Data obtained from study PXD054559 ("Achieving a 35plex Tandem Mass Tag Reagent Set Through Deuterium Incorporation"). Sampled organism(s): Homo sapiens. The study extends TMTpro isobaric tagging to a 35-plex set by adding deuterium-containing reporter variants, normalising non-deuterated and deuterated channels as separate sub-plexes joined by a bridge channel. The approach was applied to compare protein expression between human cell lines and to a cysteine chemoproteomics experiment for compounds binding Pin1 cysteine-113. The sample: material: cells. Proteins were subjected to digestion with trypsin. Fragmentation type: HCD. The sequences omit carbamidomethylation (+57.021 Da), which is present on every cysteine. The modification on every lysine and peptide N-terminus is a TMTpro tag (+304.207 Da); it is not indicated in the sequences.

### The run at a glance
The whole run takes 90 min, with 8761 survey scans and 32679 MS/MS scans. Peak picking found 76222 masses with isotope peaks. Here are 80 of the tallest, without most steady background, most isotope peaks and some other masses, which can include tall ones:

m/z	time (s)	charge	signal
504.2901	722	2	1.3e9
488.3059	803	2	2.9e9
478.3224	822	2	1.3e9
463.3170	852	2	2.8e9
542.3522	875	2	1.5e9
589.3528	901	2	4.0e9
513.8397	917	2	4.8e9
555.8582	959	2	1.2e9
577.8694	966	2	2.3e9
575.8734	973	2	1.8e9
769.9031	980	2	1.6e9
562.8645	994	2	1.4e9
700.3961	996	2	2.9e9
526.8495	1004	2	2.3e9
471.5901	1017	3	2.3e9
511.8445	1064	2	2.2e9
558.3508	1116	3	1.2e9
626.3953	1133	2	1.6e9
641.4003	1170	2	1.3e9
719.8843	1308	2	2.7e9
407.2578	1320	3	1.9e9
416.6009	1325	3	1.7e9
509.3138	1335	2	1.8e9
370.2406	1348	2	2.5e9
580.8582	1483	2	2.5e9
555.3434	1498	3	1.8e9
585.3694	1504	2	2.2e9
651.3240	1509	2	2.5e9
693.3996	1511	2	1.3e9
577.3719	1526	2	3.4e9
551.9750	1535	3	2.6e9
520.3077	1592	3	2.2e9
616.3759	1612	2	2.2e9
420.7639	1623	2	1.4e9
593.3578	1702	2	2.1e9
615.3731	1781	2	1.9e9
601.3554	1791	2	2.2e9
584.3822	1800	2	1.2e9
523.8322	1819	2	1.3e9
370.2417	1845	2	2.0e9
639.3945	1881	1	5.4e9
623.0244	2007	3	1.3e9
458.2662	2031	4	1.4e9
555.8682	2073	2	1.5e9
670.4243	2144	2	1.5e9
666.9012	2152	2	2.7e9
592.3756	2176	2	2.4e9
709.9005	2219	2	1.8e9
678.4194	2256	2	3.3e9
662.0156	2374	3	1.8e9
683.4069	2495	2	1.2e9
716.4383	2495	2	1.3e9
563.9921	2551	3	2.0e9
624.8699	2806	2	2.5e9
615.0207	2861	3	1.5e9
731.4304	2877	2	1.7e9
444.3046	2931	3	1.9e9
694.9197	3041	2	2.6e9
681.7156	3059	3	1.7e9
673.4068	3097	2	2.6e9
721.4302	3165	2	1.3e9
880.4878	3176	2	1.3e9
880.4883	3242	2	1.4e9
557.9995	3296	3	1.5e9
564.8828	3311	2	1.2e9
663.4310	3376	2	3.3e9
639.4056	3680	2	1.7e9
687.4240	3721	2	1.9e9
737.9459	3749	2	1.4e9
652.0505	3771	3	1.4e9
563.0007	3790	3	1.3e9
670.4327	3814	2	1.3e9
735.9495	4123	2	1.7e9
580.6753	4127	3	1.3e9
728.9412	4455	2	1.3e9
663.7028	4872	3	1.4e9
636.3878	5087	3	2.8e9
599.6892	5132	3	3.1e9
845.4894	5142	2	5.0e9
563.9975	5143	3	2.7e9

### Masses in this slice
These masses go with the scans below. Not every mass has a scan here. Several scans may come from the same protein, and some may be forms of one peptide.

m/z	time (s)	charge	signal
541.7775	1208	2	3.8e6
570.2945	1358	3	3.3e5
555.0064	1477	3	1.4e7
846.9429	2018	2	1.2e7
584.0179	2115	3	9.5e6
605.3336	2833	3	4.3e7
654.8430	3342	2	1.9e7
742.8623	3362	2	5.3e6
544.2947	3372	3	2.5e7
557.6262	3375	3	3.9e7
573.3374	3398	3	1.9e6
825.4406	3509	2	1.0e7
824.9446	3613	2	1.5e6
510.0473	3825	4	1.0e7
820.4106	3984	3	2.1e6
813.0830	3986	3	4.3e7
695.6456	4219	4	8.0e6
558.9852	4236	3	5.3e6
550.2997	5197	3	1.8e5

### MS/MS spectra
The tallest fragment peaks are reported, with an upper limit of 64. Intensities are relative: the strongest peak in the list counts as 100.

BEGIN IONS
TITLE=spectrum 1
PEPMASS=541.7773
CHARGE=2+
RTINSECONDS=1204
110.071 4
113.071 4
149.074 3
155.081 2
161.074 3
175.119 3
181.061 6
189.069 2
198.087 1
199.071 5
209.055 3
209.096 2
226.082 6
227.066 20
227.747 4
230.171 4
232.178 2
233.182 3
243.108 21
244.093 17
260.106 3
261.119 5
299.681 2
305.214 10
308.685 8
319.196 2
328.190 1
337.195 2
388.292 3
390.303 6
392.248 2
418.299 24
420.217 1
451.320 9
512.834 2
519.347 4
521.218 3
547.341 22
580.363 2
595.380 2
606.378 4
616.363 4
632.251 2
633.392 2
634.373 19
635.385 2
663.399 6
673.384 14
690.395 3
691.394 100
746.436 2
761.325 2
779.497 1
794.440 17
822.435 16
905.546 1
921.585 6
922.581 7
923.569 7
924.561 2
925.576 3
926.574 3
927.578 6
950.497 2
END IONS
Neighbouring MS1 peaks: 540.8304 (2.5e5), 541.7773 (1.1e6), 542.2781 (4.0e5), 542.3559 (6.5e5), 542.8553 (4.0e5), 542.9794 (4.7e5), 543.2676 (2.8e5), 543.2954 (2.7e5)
Matched peaks:
161.074,GM-CO internal
189.069,GM internal
243.108,y2-H2O
244.093,y2-NH3
260.106,MQ internal
261.119,y2
305.214,cleaved tag
390.303,a1
418.299,b1
519.347,a2
547.341,b2
606.378,a3
616.363,b3-H2O
634.373,b3
663.399,a4
673.384,b4-H2O
691.394,b4
794.440,a5
822.435,b5
950.497,b6
Sequence: LESGMQN (confidence 98%)
Source protein: Keratin, type II cytoskeletal 8 (KRT8, P05787) (or a close relative)

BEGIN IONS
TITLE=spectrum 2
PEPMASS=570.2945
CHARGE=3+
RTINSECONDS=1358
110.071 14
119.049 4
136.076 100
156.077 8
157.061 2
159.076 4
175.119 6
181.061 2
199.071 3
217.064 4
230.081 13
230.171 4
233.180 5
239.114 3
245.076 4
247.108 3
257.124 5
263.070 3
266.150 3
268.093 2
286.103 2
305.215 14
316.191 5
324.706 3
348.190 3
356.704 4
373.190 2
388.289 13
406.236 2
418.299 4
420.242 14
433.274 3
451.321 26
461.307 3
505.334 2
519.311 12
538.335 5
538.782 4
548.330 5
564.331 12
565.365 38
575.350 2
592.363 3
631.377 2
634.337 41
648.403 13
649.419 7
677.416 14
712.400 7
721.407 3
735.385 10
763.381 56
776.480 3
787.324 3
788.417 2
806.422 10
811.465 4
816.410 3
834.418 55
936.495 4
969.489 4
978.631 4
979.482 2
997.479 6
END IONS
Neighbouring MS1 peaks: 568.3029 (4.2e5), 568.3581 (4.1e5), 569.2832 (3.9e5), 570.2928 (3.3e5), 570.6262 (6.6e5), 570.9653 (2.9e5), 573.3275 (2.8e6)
Matched peaks:
136.076,Y immonium
245.076,DE internal
305.215,cleaved tag
324.706,y3-CH4SO++
348.190,y3-NH3++
356.704,y3++
420.242,b1
451.321,y1
519.311,b2
565.365,y2
634.337,b3
648.403,y3-CH4SO
712.400,y3
735.385,a4
763.381,b4
806.422,a5
811.465,y4-CH4SO
816.410,b5-H2O
834.418,b5
969.489,a6
997.479,b6
Sequence: DVDEAYM(+15.99)NK (confidence 99%)
Source protein: Keratin, type II cytoskeletal 8 (KRT8, P05787) (or a close relative)

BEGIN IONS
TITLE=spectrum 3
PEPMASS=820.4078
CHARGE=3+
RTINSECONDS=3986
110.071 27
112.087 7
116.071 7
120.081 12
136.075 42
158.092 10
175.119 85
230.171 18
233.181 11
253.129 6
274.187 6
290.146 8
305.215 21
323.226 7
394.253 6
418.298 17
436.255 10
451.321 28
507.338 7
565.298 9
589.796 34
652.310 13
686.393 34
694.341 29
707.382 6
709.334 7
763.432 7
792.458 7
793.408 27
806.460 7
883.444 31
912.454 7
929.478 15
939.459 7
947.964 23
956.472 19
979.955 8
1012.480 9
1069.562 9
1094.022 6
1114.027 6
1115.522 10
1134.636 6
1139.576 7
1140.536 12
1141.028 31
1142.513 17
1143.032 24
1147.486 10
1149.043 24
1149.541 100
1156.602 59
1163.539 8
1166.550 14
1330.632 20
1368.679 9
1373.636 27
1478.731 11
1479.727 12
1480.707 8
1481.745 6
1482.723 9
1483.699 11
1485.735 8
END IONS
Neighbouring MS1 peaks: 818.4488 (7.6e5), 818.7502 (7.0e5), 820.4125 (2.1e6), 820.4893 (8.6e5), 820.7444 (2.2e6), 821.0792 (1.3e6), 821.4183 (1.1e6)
Matched peaks:
112.087,R-NH3 immonium
136.075,Y immonium
158.092,y1-NH3
175.119,y1
274.187,y2
305.215,cleaved tag
436.255,b1
565.298,b2
686.393,y6
694.341,b3
793.408,b4
883.444,y15++
912.454,y8-NH3
929.478,y8
939.459,y16-NH3++
947.964,y16++
956.472,b5
1012.480,y17++
1069.562,b6
1139.576,y10-NH3
1156.602,y10
1373.636,y12-NH3
1485.735,y13-H2O
Sequence: MEEVYLPDNINEGQVQVR + a sodium ion in place of a proton (+21.982 Da) (site open) (confidence 90%)
Source protein: Prostaglandin reductase 2 (PTGR2, Q8N8N7)

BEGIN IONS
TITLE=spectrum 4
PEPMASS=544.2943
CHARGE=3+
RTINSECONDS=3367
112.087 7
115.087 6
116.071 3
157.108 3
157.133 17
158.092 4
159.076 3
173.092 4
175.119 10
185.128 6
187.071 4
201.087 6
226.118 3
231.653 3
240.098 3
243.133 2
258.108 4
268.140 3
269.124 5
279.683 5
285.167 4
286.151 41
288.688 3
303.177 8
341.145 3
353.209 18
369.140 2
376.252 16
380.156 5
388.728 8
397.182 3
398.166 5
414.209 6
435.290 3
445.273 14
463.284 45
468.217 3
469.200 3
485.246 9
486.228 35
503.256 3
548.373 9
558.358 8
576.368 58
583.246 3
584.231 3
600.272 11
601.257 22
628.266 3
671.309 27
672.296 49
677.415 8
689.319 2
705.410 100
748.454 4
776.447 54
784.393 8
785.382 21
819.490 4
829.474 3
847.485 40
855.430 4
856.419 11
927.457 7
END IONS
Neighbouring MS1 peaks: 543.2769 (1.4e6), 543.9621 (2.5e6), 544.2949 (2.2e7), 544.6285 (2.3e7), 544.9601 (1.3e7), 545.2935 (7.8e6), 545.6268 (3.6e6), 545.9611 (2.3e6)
Matched peaks: no assignments
Sequence: no confident match

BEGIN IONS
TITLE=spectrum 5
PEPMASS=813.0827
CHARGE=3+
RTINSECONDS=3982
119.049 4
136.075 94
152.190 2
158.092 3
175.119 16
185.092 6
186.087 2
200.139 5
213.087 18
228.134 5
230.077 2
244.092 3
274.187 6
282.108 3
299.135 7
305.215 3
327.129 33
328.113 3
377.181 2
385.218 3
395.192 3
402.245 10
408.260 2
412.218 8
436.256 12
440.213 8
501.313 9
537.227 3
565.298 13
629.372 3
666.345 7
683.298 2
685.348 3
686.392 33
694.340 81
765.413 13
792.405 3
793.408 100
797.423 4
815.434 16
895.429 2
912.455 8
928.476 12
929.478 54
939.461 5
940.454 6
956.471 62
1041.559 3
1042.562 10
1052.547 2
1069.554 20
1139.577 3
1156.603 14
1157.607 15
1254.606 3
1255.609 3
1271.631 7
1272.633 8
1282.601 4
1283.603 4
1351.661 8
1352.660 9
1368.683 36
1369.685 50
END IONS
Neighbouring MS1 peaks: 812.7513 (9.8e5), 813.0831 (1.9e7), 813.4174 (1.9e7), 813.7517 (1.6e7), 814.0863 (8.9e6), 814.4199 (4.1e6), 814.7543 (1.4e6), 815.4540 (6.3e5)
Relative to scan 3, the neutral mass is about 21.98 Da lighter. Shared peaks include scan 3's b4, b5, b6, y1, y2, y6, y8 and y10.
Matched peaks:
136.075,Y immonium
158.092,y1-NH3
175.119,y1
185.092,PD-CO internal
186.087,GQ internal
200.139,NI-CO internal
213.087,PD internal
228.134,NI internal
230.077,DN internal
244.092,NE internal
274.187,y2
305.215,cleaved tag
327.129,PDN internal
385.218,y3-NH3
402.245,y3
408.260,a1
436.256,b1
440.213,LPDN internal
501.313,y4
565.298,b2
629.372,y5
666.345,a3
683.298,PDNINE internal
686.392,y6
694.340,b3
765.413,a4
793.408,b4
797.423,y7-H2O
815.434,y7
912.455,y8-NH3
928.476,a5
929.478,y8
956.471,b5
1041.559,a6
1042.562,y9
1069.554,b6
1139.577,y10-NH3
1156.603,y10
1157.607,y10 isotope
1254.606,y11-NH3
1255.609,y11-NH3 isotope
1271.631,y11
1272.633,y11 isotope
1351.661,y12-NH3
1352.660,y12-NH3 isotope
1368.683,y12
1369.685,y12 isotope
Sequence: MEEVYLPDNINEGQVQVR (confidence 99%)
Source protein: Prostaglandin reductase 2 (PTGR2, Q8N8N7)

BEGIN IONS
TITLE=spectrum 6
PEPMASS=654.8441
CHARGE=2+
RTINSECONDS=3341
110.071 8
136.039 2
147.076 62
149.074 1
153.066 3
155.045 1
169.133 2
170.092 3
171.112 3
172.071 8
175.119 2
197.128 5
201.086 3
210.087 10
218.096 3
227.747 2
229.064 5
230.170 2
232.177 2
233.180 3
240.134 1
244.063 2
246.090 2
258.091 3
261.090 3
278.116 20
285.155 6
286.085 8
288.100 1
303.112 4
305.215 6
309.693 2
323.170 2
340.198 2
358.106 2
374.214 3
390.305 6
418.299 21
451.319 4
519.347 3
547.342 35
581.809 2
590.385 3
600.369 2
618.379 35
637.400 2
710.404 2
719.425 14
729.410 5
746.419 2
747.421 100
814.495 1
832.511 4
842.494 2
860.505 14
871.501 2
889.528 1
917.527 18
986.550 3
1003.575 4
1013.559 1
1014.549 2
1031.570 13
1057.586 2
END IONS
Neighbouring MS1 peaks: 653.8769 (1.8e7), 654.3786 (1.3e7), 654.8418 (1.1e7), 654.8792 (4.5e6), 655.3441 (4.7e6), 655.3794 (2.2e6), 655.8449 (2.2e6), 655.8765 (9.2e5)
Matched peaks:
147.076,y1
171.112,LG internal
172.071,GN internal
201.086,EA internal
218.096,NM-CO internal
246.090,NM internal
261.090,y2-NH3
278.116,y2
285.155,LGN internal
303.112,GNM internal
305.215,cleaved tag
390.305,a1
418.299,b1
519.347,a2
547.342,b2
590.385,a3
600.369,b3-H2O
618.379,b3
719.425,a4
729.410,b4-H2O
747.421,b4
832.511,a5
842.494,b5-H2O
860.505,b5
889.528,a6
917.527,b6
1003.575,a7
1013.559,b7-H2O
1014.549,b7-NH3
1031.570,b7
Sequence: LEAELGNMQ (confidence 99%)
Source protein: Keratin, type II cytoskeletal 8 (KRT8, P05787) (or a close relative)

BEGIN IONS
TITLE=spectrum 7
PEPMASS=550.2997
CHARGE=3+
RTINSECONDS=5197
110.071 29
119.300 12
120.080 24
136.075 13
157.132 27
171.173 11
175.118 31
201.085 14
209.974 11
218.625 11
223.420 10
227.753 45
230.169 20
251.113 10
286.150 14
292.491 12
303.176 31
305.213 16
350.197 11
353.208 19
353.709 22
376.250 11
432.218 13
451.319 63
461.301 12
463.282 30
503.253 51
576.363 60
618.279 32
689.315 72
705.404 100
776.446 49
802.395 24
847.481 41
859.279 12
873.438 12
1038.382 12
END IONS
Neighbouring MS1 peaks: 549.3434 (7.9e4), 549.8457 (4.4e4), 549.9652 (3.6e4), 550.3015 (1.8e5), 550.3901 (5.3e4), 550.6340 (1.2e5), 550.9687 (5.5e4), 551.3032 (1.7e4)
Matched peaks:
175.118,y1
201.085,EA internal
286.150,y2-NH3
303.176,y2
305.213,cleaved tag
376.250,b1
432.218,y3
463.282,b2
503.253,y4
576.363,b3
618.279,y5
689.315,y6
705.404,b4
776.446,b5
802.395,y7
847.481,b6
873.438,y8
Sequence: ASLEAAIADAEQR (confidence 99%)
Source protein: Keratin, type II cytoskeletal 8 (KRT8, P05787) (or a close relative)

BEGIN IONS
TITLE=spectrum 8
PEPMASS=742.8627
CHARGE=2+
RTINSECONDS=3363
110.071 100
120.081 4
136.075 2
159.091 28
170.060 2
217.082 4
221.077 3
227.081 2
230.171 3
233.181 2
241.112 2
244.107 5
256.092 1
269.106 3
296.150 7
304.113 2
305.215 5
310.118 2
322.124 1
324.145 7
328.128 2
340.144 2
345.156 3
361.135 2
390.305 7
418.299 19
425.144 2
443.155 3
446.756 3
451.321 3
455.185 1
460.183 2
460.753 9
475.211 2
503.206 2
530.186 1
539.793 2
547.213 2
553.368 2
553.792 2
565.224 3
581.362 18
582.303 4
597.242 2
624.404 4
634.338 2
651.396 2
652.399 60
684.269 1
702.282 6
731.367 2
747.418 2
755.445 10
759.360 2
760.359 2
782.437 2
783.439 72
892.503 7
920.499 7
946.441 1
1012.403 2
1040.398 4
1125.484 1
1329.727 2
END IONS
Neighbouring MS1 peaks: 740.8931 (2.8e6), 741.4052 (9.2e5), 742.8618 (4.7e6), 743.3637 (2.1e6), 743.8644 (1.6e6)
Matched peaks:
110.071,H immonium
136.075,Y immonium
159.091,W immonium
217.082,TD internal
221.077,y2
241.112,MH-CO internal
244.107,WG internal
269.106,MH internal
296.150,HW-CO internal
304.113,y3-H2O
305.215,cleaved tag
322.124,y3
324.145,HW internal
340.144,AMH internal
345.156,WGT internal
361.135,y4-H2O
390.305,a1
418.299,b1
455.185,MHW internal
460.183,WGTD internal
460.753,b5++
503.206,YAMH internal
547.213,y5-H2O
553.368,a2
553.792,b6++
565.224,y5
581.362,b2
582.303,b7++
624.404,a3
652.399,b3
684.269,y6-H2O
702.282,y6
755.445,a4
783.439,b4
892.503,a5
920.499,b5
Sequence: IYAMHWGTDS (confidence 99%)
Source protein: Guanine nucleotide-binding protein G(I)/G(S)/G(T) subunit beta-2 (GNB2, P62879) (or a close relative)

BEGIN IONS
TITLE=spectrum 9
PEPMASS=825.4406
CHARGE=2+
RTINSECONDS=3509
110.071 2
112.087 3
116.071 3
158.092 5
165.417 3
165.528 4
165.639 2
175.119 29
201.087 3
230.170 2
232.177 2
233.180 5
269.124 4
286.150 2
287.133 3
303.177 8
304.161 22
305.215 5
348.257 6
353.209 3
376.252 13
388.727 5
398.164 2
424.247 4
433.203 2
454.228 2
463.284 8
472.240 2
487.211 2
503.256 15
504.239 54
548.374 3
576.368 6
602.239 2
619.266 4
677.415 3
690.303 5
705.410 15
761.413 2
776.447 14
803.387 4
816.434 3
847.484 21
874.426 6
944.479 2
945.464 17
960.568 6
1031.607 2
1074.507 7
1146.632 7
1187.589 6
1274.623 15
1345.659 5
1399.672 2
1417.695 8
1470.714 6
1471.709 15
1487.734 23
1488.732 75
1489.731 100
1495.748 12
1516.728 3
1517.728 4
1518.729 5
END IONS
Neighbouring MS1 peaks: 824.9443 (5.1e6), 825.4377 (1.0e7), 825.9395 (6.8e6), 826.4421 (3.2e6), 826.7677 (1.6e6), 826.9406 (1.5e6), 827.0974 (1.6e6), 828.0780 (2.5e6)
Against scan 7, the neutral mass is about 0.99 Da heavier. Shared peaks include that scan's b1, b2, b3, b4, b5, b6 and y1. Shifted by that mass: that scan's y2 to 304.161, y3 to 433.203, y4 to 504.239, y5 to 619.266, y6 to 690.303.
Matched peaks:
112.087,R-NH3 immonium
158.092,y1-NH3
175.119,y1
201.087,EA internal
286.150,y2-H2O
287.133,y2-NH3
304.161,y2
305.215,cleaved tag
348.257,a1
376.252,b1
433.203,y3
463.284,b2
487.211,y4-NH3
504.239,y4
548.374,a3
576.368,b3
602.239,y5-NH3
619.266,y5
677.415,a4
690.303,y6
705.410,b4
776.447,b5
803.387,y7
816.434,p-H2O++
847.484,b6
874.426,y8
945.464,y9
960.568,b7
1031.607,b8
1074.507,y10
1146.632,b9
1187.589,y11
1274.623,y12
Sequence: ASLEAAIADAEQ(+0.98)R (confidence 98%)
Source protein: Keratin, type II cytoskeletal 8 (KRT8, P05787) (or a close relative)

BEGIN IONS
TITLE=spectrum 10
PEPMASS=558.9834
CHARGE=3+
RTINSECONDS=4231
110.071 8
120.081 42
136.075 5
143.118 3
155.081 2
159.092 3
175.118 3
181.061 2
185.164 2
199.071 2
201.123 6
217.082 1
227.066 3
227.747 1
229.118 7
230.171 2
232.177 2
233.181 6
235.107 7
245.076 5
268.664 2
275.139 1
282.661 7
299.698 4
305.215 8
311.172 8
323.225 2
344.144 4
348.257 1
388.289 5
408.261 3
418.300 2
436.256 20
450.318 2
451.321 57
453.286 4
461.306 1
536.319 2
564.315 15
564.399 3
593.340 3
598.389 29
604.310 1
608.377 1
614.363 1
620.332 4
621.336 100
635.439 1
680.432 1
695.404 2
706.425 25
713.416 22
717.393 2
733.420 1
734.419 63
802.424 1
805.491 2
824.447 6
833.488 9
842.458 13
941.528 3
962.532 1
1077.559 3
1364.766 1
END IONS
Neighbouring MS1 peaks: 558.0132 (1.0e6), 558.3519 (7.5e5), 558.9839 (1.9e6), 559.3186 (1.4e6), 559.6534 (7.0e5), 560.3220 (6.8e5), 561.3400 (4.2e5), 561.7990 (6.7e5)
Matched peaks:
120.081,F immonium
201.123,VE-CO internal
217.082,ED-CO internal
227.066,ED-H2O internal
229.118,VE internal
245.076,ED internal
299.698,y2++
305.215,cleaved tag
344.144,VED internal
408.261,a1
436.256,b1
451.321,y1
536.319,a2
564.315,b2
593.340,a3
598.389,y2
604.310,b3-NH3
621.336,b3
695.404,y3-H2O
706.425,a4
713.416,y3
717.393,b4-NH3
734.419,b4
805.491,a5
824.447,y4-H2O
833.488,b5
842.458,y4
941.528,y5
962.532,b6
1077.559,b7
Sequence: MQGLVEDFK (confidence 99%)
Source protein: Keratin, type II cytoskeletal 8 (KRT8, P05787) (or a close relative)

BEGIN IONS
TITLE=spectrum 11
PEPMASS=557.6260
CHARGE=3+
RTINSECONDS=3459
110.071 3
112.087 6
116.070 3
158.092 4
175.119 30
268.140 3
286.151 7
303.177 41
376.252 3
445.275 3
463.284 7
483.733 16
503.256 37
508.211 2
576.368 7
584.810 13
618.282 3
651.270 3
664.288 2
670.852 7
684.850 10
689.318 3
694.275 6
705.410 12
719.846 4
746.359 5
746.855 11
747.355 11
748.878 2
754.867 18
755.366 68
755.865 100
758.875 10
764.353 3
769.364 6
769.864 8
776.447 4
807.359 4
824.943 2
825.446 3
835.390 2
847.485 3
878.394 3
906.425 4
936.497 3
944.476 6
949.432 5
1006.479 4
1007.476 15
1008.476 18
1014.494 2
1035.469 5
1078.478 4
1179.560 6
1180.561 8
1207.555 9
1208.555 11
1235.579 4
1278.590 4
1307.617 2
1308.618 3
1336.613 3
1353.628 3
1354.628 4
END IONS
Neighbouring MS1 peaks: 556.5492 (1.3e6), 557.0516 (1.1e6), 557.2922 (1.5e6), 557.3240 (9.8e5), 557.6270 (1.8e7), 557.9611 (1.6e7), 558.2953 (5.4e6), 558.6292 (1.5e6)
Matched peaks: no assignments
Sequence: unidentified

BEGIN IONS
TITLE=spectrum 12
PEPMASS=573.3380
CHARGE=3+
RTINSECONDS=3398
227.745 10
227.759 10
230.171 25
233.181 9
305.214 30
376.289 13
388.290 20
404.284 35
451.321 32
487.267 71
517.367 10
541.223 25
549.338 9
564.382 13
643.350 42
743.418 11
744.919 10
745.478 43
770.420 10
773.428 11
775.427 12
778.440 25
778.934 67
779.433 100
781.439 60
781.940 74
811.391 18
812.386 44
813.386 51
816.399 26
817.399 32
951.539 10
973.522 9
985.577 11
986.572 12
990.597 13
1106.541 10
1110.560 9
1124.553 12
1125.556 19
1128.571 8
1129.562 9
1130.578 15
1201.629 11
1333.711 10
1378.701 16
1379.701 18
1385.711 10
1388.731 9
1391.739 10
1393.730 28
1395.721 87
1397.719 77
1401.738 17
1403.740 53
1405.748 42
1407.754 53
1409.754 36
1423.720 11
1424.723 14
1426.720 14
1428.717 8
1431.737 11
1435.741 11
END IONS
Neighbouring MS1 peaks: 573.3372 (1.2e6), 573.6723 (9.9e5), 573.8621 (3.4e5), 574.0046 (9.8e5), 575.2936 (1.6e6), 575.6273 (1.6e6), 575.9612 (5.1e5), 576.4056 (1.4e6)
Matched peaks: no assignments
Sequence: no confident match

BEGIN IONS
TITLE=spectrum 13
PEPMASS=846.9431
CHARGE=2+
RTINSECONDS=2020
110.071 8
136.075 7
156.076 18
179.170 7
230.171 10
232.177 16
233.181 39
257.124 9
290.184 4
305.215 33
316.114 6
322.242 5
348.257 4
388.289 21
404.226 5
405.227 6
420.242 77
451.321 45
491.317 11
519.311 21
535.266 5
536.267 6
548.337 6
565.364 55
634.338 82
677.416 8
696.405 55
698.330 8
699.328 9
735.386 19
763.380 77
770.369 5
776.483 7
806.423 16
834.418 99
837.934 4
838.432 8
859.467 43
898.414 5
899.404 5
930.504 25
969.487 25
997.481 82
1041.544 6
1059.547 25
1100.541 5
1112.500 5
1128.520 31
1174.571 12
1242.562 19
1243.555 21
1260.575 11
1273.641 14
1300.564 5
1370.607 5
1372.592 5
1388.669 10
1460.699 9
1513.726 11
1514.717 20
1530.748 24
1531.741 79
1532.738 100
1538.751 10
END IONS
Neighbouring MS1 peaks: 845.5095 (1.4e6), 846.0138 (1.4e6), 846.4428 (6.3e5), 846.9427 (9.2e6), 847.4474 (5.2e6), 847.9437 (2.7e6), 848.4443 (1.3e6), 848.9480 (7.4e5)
Compared with scan 2, the neutral mass is about 15.99 Da lighter. The peaks in common include that scan's b1, b2, b3, b4, b5, b6, y1 and y2. Shifted by that mass: that scan's y3 to 696.405.
Matched peaks:
136.075,Y immonium
305.215,cleaved tag
316.114,DEA internal
420.242,b1
451.321,y1
491.317,a2
519.311,b2
548.337,y2-NH3
565.364,y2
634.338,b3
696.405,y3
735.386,a4
763.380,b4
806.423,a5
834.418,b5
837.934,p-H2O++
838.432,p-NH3++
859.467,y4
930.504,y5
969.487,a6
997.481,b6
1041.544,y6-H2O
1059.547,y6
1128.520,b7
1174.571,y7
1242.562,b8
1243.555,b8 isotope
1273.641,y8
Sequence: DVDEAYMNK (confidence 99%)
Source protein: Keratin, type II cytoskeletal 8 (KRT8, P05787) (or a close relative)

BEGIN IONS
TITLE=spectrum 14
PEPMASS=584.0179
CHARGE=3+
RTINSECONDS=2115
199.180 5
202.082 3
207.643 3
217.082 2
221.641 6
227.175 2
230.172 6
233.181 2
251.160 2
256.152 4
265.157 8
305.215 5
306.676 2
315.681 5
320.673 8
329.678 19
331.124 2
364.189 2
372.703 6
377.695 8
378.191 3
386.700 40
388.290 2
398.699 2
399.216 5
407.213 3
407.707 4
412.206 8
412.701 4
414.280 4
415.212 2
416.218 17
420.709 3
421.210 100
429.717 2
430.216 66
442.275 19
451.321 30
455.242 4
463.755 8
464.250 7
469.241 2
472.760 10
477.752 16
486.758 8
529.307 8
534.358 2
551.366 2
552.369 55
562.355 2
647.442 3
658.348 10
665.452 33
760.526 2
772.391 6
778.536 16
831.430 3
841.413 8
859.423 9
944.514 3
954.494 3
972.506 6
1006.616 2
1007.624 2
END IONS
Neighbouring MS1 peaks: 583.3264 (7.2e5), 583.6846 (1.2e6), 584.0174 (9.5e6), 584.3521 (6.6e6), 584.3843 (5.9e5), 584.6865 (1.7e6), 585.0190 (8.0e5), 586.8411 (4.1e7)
Matched peaks:
199.180,LL-CO internal
202.082,NS internal
217.082,SE internal
221.641,b1++
227.175,LL internal
256.152,b2-H2O++
265.157,b2++
305.215,cleaved tag
320.673,b3-H2O++
329.678,b3++
331.124,SEN internal
377.695,b4-H2O++
386.700,b4++
414.280,a1
421.210,b5-H2O++
430.216,b5++
442.275,b1
451.321,y1
477.752,b6-H2O++
486.758,b6++
529.307,b2
534.358,y2-H2O
552.369,y2
647.442,y3-H2O
658.348,b3
665.452,y3
760.526,y4-H2O
772.391,b4
778.536,y4
831.430,a5
841.413,b5-H2O
859.423,b5
944.514,a6
954.494,b6-H2O
972.506,b6
Sequence: HSENSLLLTK (confidence 99%)
Source protein: Progesterone-induced-blocking factor 1 (PIBF1, Q8WXW3)

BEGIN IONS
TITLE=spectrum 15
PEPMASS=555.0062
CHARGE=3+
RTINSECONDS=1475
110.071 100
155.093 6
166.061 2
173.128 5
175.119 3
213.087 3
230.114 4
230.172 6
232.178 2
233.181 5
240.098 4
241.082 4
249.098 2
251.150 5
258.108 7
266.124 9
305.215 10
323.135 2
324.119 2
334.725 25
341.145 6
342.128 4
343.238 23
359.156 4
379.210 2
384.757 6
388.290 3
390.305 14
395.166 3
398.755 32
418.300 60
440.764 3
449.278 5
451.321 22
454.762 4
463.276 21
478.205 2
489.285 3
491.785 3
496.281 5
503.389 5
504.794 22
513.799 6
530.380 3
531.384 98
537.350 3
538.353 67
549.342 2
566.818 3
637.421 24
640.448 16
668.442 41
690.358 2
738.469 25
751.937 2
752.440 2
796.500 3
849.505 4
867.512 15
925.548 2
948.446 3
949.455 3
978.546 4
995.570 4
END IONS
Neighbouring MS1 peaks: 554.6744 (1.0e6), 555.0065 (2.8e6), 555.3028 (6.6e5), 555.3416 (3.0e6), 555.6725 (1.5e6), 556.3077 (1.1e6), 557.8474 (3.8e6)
Matched peaks:
110.071,H immonium
230.114,QE-CO internal
240.098,QE-H2O internal
251.150,IH internal
258.108,QE internal
266.124,HQ internal
305.215,cleaved tag
334.725,b3++
341.145,QET-H2O internal
359.156,QET internal
379.210,IHQ internal
390.305,a1
395.166,HQE internal
398.755,b4++
418.300,b1
451.321,y1
454.762,b5-NH3++
463.276,b5++
489.285,y6-H2O++
503.389,a2
504.794,b6-H2O++
513.799,b6++
531.384,b2
538.353,y2
566.818,y7++
637.421,y3
640.448,a3
668.442,b3
738.469,y4
796.500,b4
849.505,y5-H2O
867.512,y5
925.548,b5
978.546,y6-NH3
995.570,y6
Sequence: IIHQETVSK (confidence 99%)
Source protein: Protein-L-isoaspartate O-methyltransferase domain-containing protein 2 (PCMTD2, Q9NV79)

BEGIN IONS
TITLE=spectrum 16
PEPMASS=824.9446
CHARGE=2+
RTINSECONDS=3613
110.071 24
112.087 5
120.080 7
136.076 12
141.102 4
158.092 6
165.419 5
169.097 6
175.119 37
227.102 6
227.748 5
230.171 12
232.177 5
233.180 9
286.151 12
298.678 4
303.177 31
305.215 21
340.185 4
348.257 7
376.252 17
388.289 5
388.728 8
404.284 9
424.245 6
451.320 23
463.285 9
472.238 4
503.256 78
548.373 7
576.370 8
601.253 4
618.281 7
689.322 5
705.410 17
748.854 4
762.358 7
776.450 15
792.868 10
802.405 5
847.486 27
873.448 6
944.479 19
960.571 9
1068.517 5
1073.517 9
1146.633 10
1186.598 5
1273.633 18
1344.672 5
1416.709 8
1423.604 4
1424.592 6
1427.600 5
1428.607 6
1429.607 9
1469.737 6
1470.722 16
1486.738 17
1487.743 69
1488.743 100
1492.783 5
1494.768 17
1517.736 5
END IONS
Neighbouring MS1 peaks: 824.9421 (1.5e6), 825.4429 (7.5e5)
Same neutral mass as scan 7, in a different charge state, but 26 min earlier. Shared peaks include scan 7's b6, y1, y2, y4, y5, y6, y7 and y8.
Matched peaks:
112.087,R-NH3 immonium
158.092,y1-NH3
175.119,y1
286.151,y2-NH3
303.177,y2
305.215,cleaved tag
348.257,a1
376.252,b1
463.285,b2
503.256,y4
548.373,a3
576.370,b3
601.253,y5-NH3
618.281,y5
689.322,y6
705.410,b4
776.450,b5
802.405,y7
847.486,b6
873.448,y8
944.479,y9
960.571,b7
1073.517,y10
1146.633,b9
1186.598,y11
1273.633,y12
Sequence: ASLEAAIADAEQR (confidence 99%)
Source protein: Keratin, type II cytoskeletal 8 (KRT8, P05787) (or a close relative)

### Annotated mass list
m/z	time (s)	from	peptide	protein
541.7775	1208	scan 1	LESGMQN	KRT8 (or a close relative)
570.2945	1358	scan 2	DVDEAYM(+15.99)NK	KRT8 (or a close relative)
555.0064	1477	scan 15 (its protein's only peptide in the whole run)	IIHQETVSK	PCMTD2 (rests on one peptide)
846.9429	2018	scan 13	DVDEAYMNK	KRT8 (or a close relative)
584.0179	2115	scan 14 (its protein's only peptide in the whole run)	HSENSLLLTK	PIBF1 (rests on one peptide)
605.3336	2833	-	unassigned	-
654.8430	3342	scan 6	LEAELGNMQ	KRT8 (or a close relative)
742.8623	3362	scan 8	IYAMHWGTDS	GNB2 (or a close relative)
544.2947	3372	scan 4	unassigned	-
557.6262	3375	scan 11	unassigned	-
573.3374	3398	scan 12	unassigned	-
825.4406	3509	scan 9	ASLEAAIADAEQ(+0.98)R	KRT8 (or a close relative)
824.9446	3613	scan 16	ASLEAAIADAEQR	KRT8 (or a close relative)
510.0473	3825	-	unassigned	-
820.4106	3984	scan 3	MEEVYLPDNINEGQVQVR + a sodium ion in place of a proton (+21.982 Da) (site open)	PTGR2
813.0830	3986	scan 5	MEEVYLPDNINEGQVQVR	PTGR2
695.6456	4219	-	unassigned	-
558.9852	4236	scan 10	MQGLVEDFK	KRT8 (or a close relative)
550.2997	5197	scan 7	ASLEAAIADAEQR	KRT8 (or a close relative)

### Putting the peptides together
- Scans 1, 2, 6, 7, 9, 10, 13 and 16: 5 peptides of Keratin, type II cytoskeletal 8 (KRT8, P05787). These scans cover residues 161-176, 199-207, 329-341 and 402-408 of its 483 residues.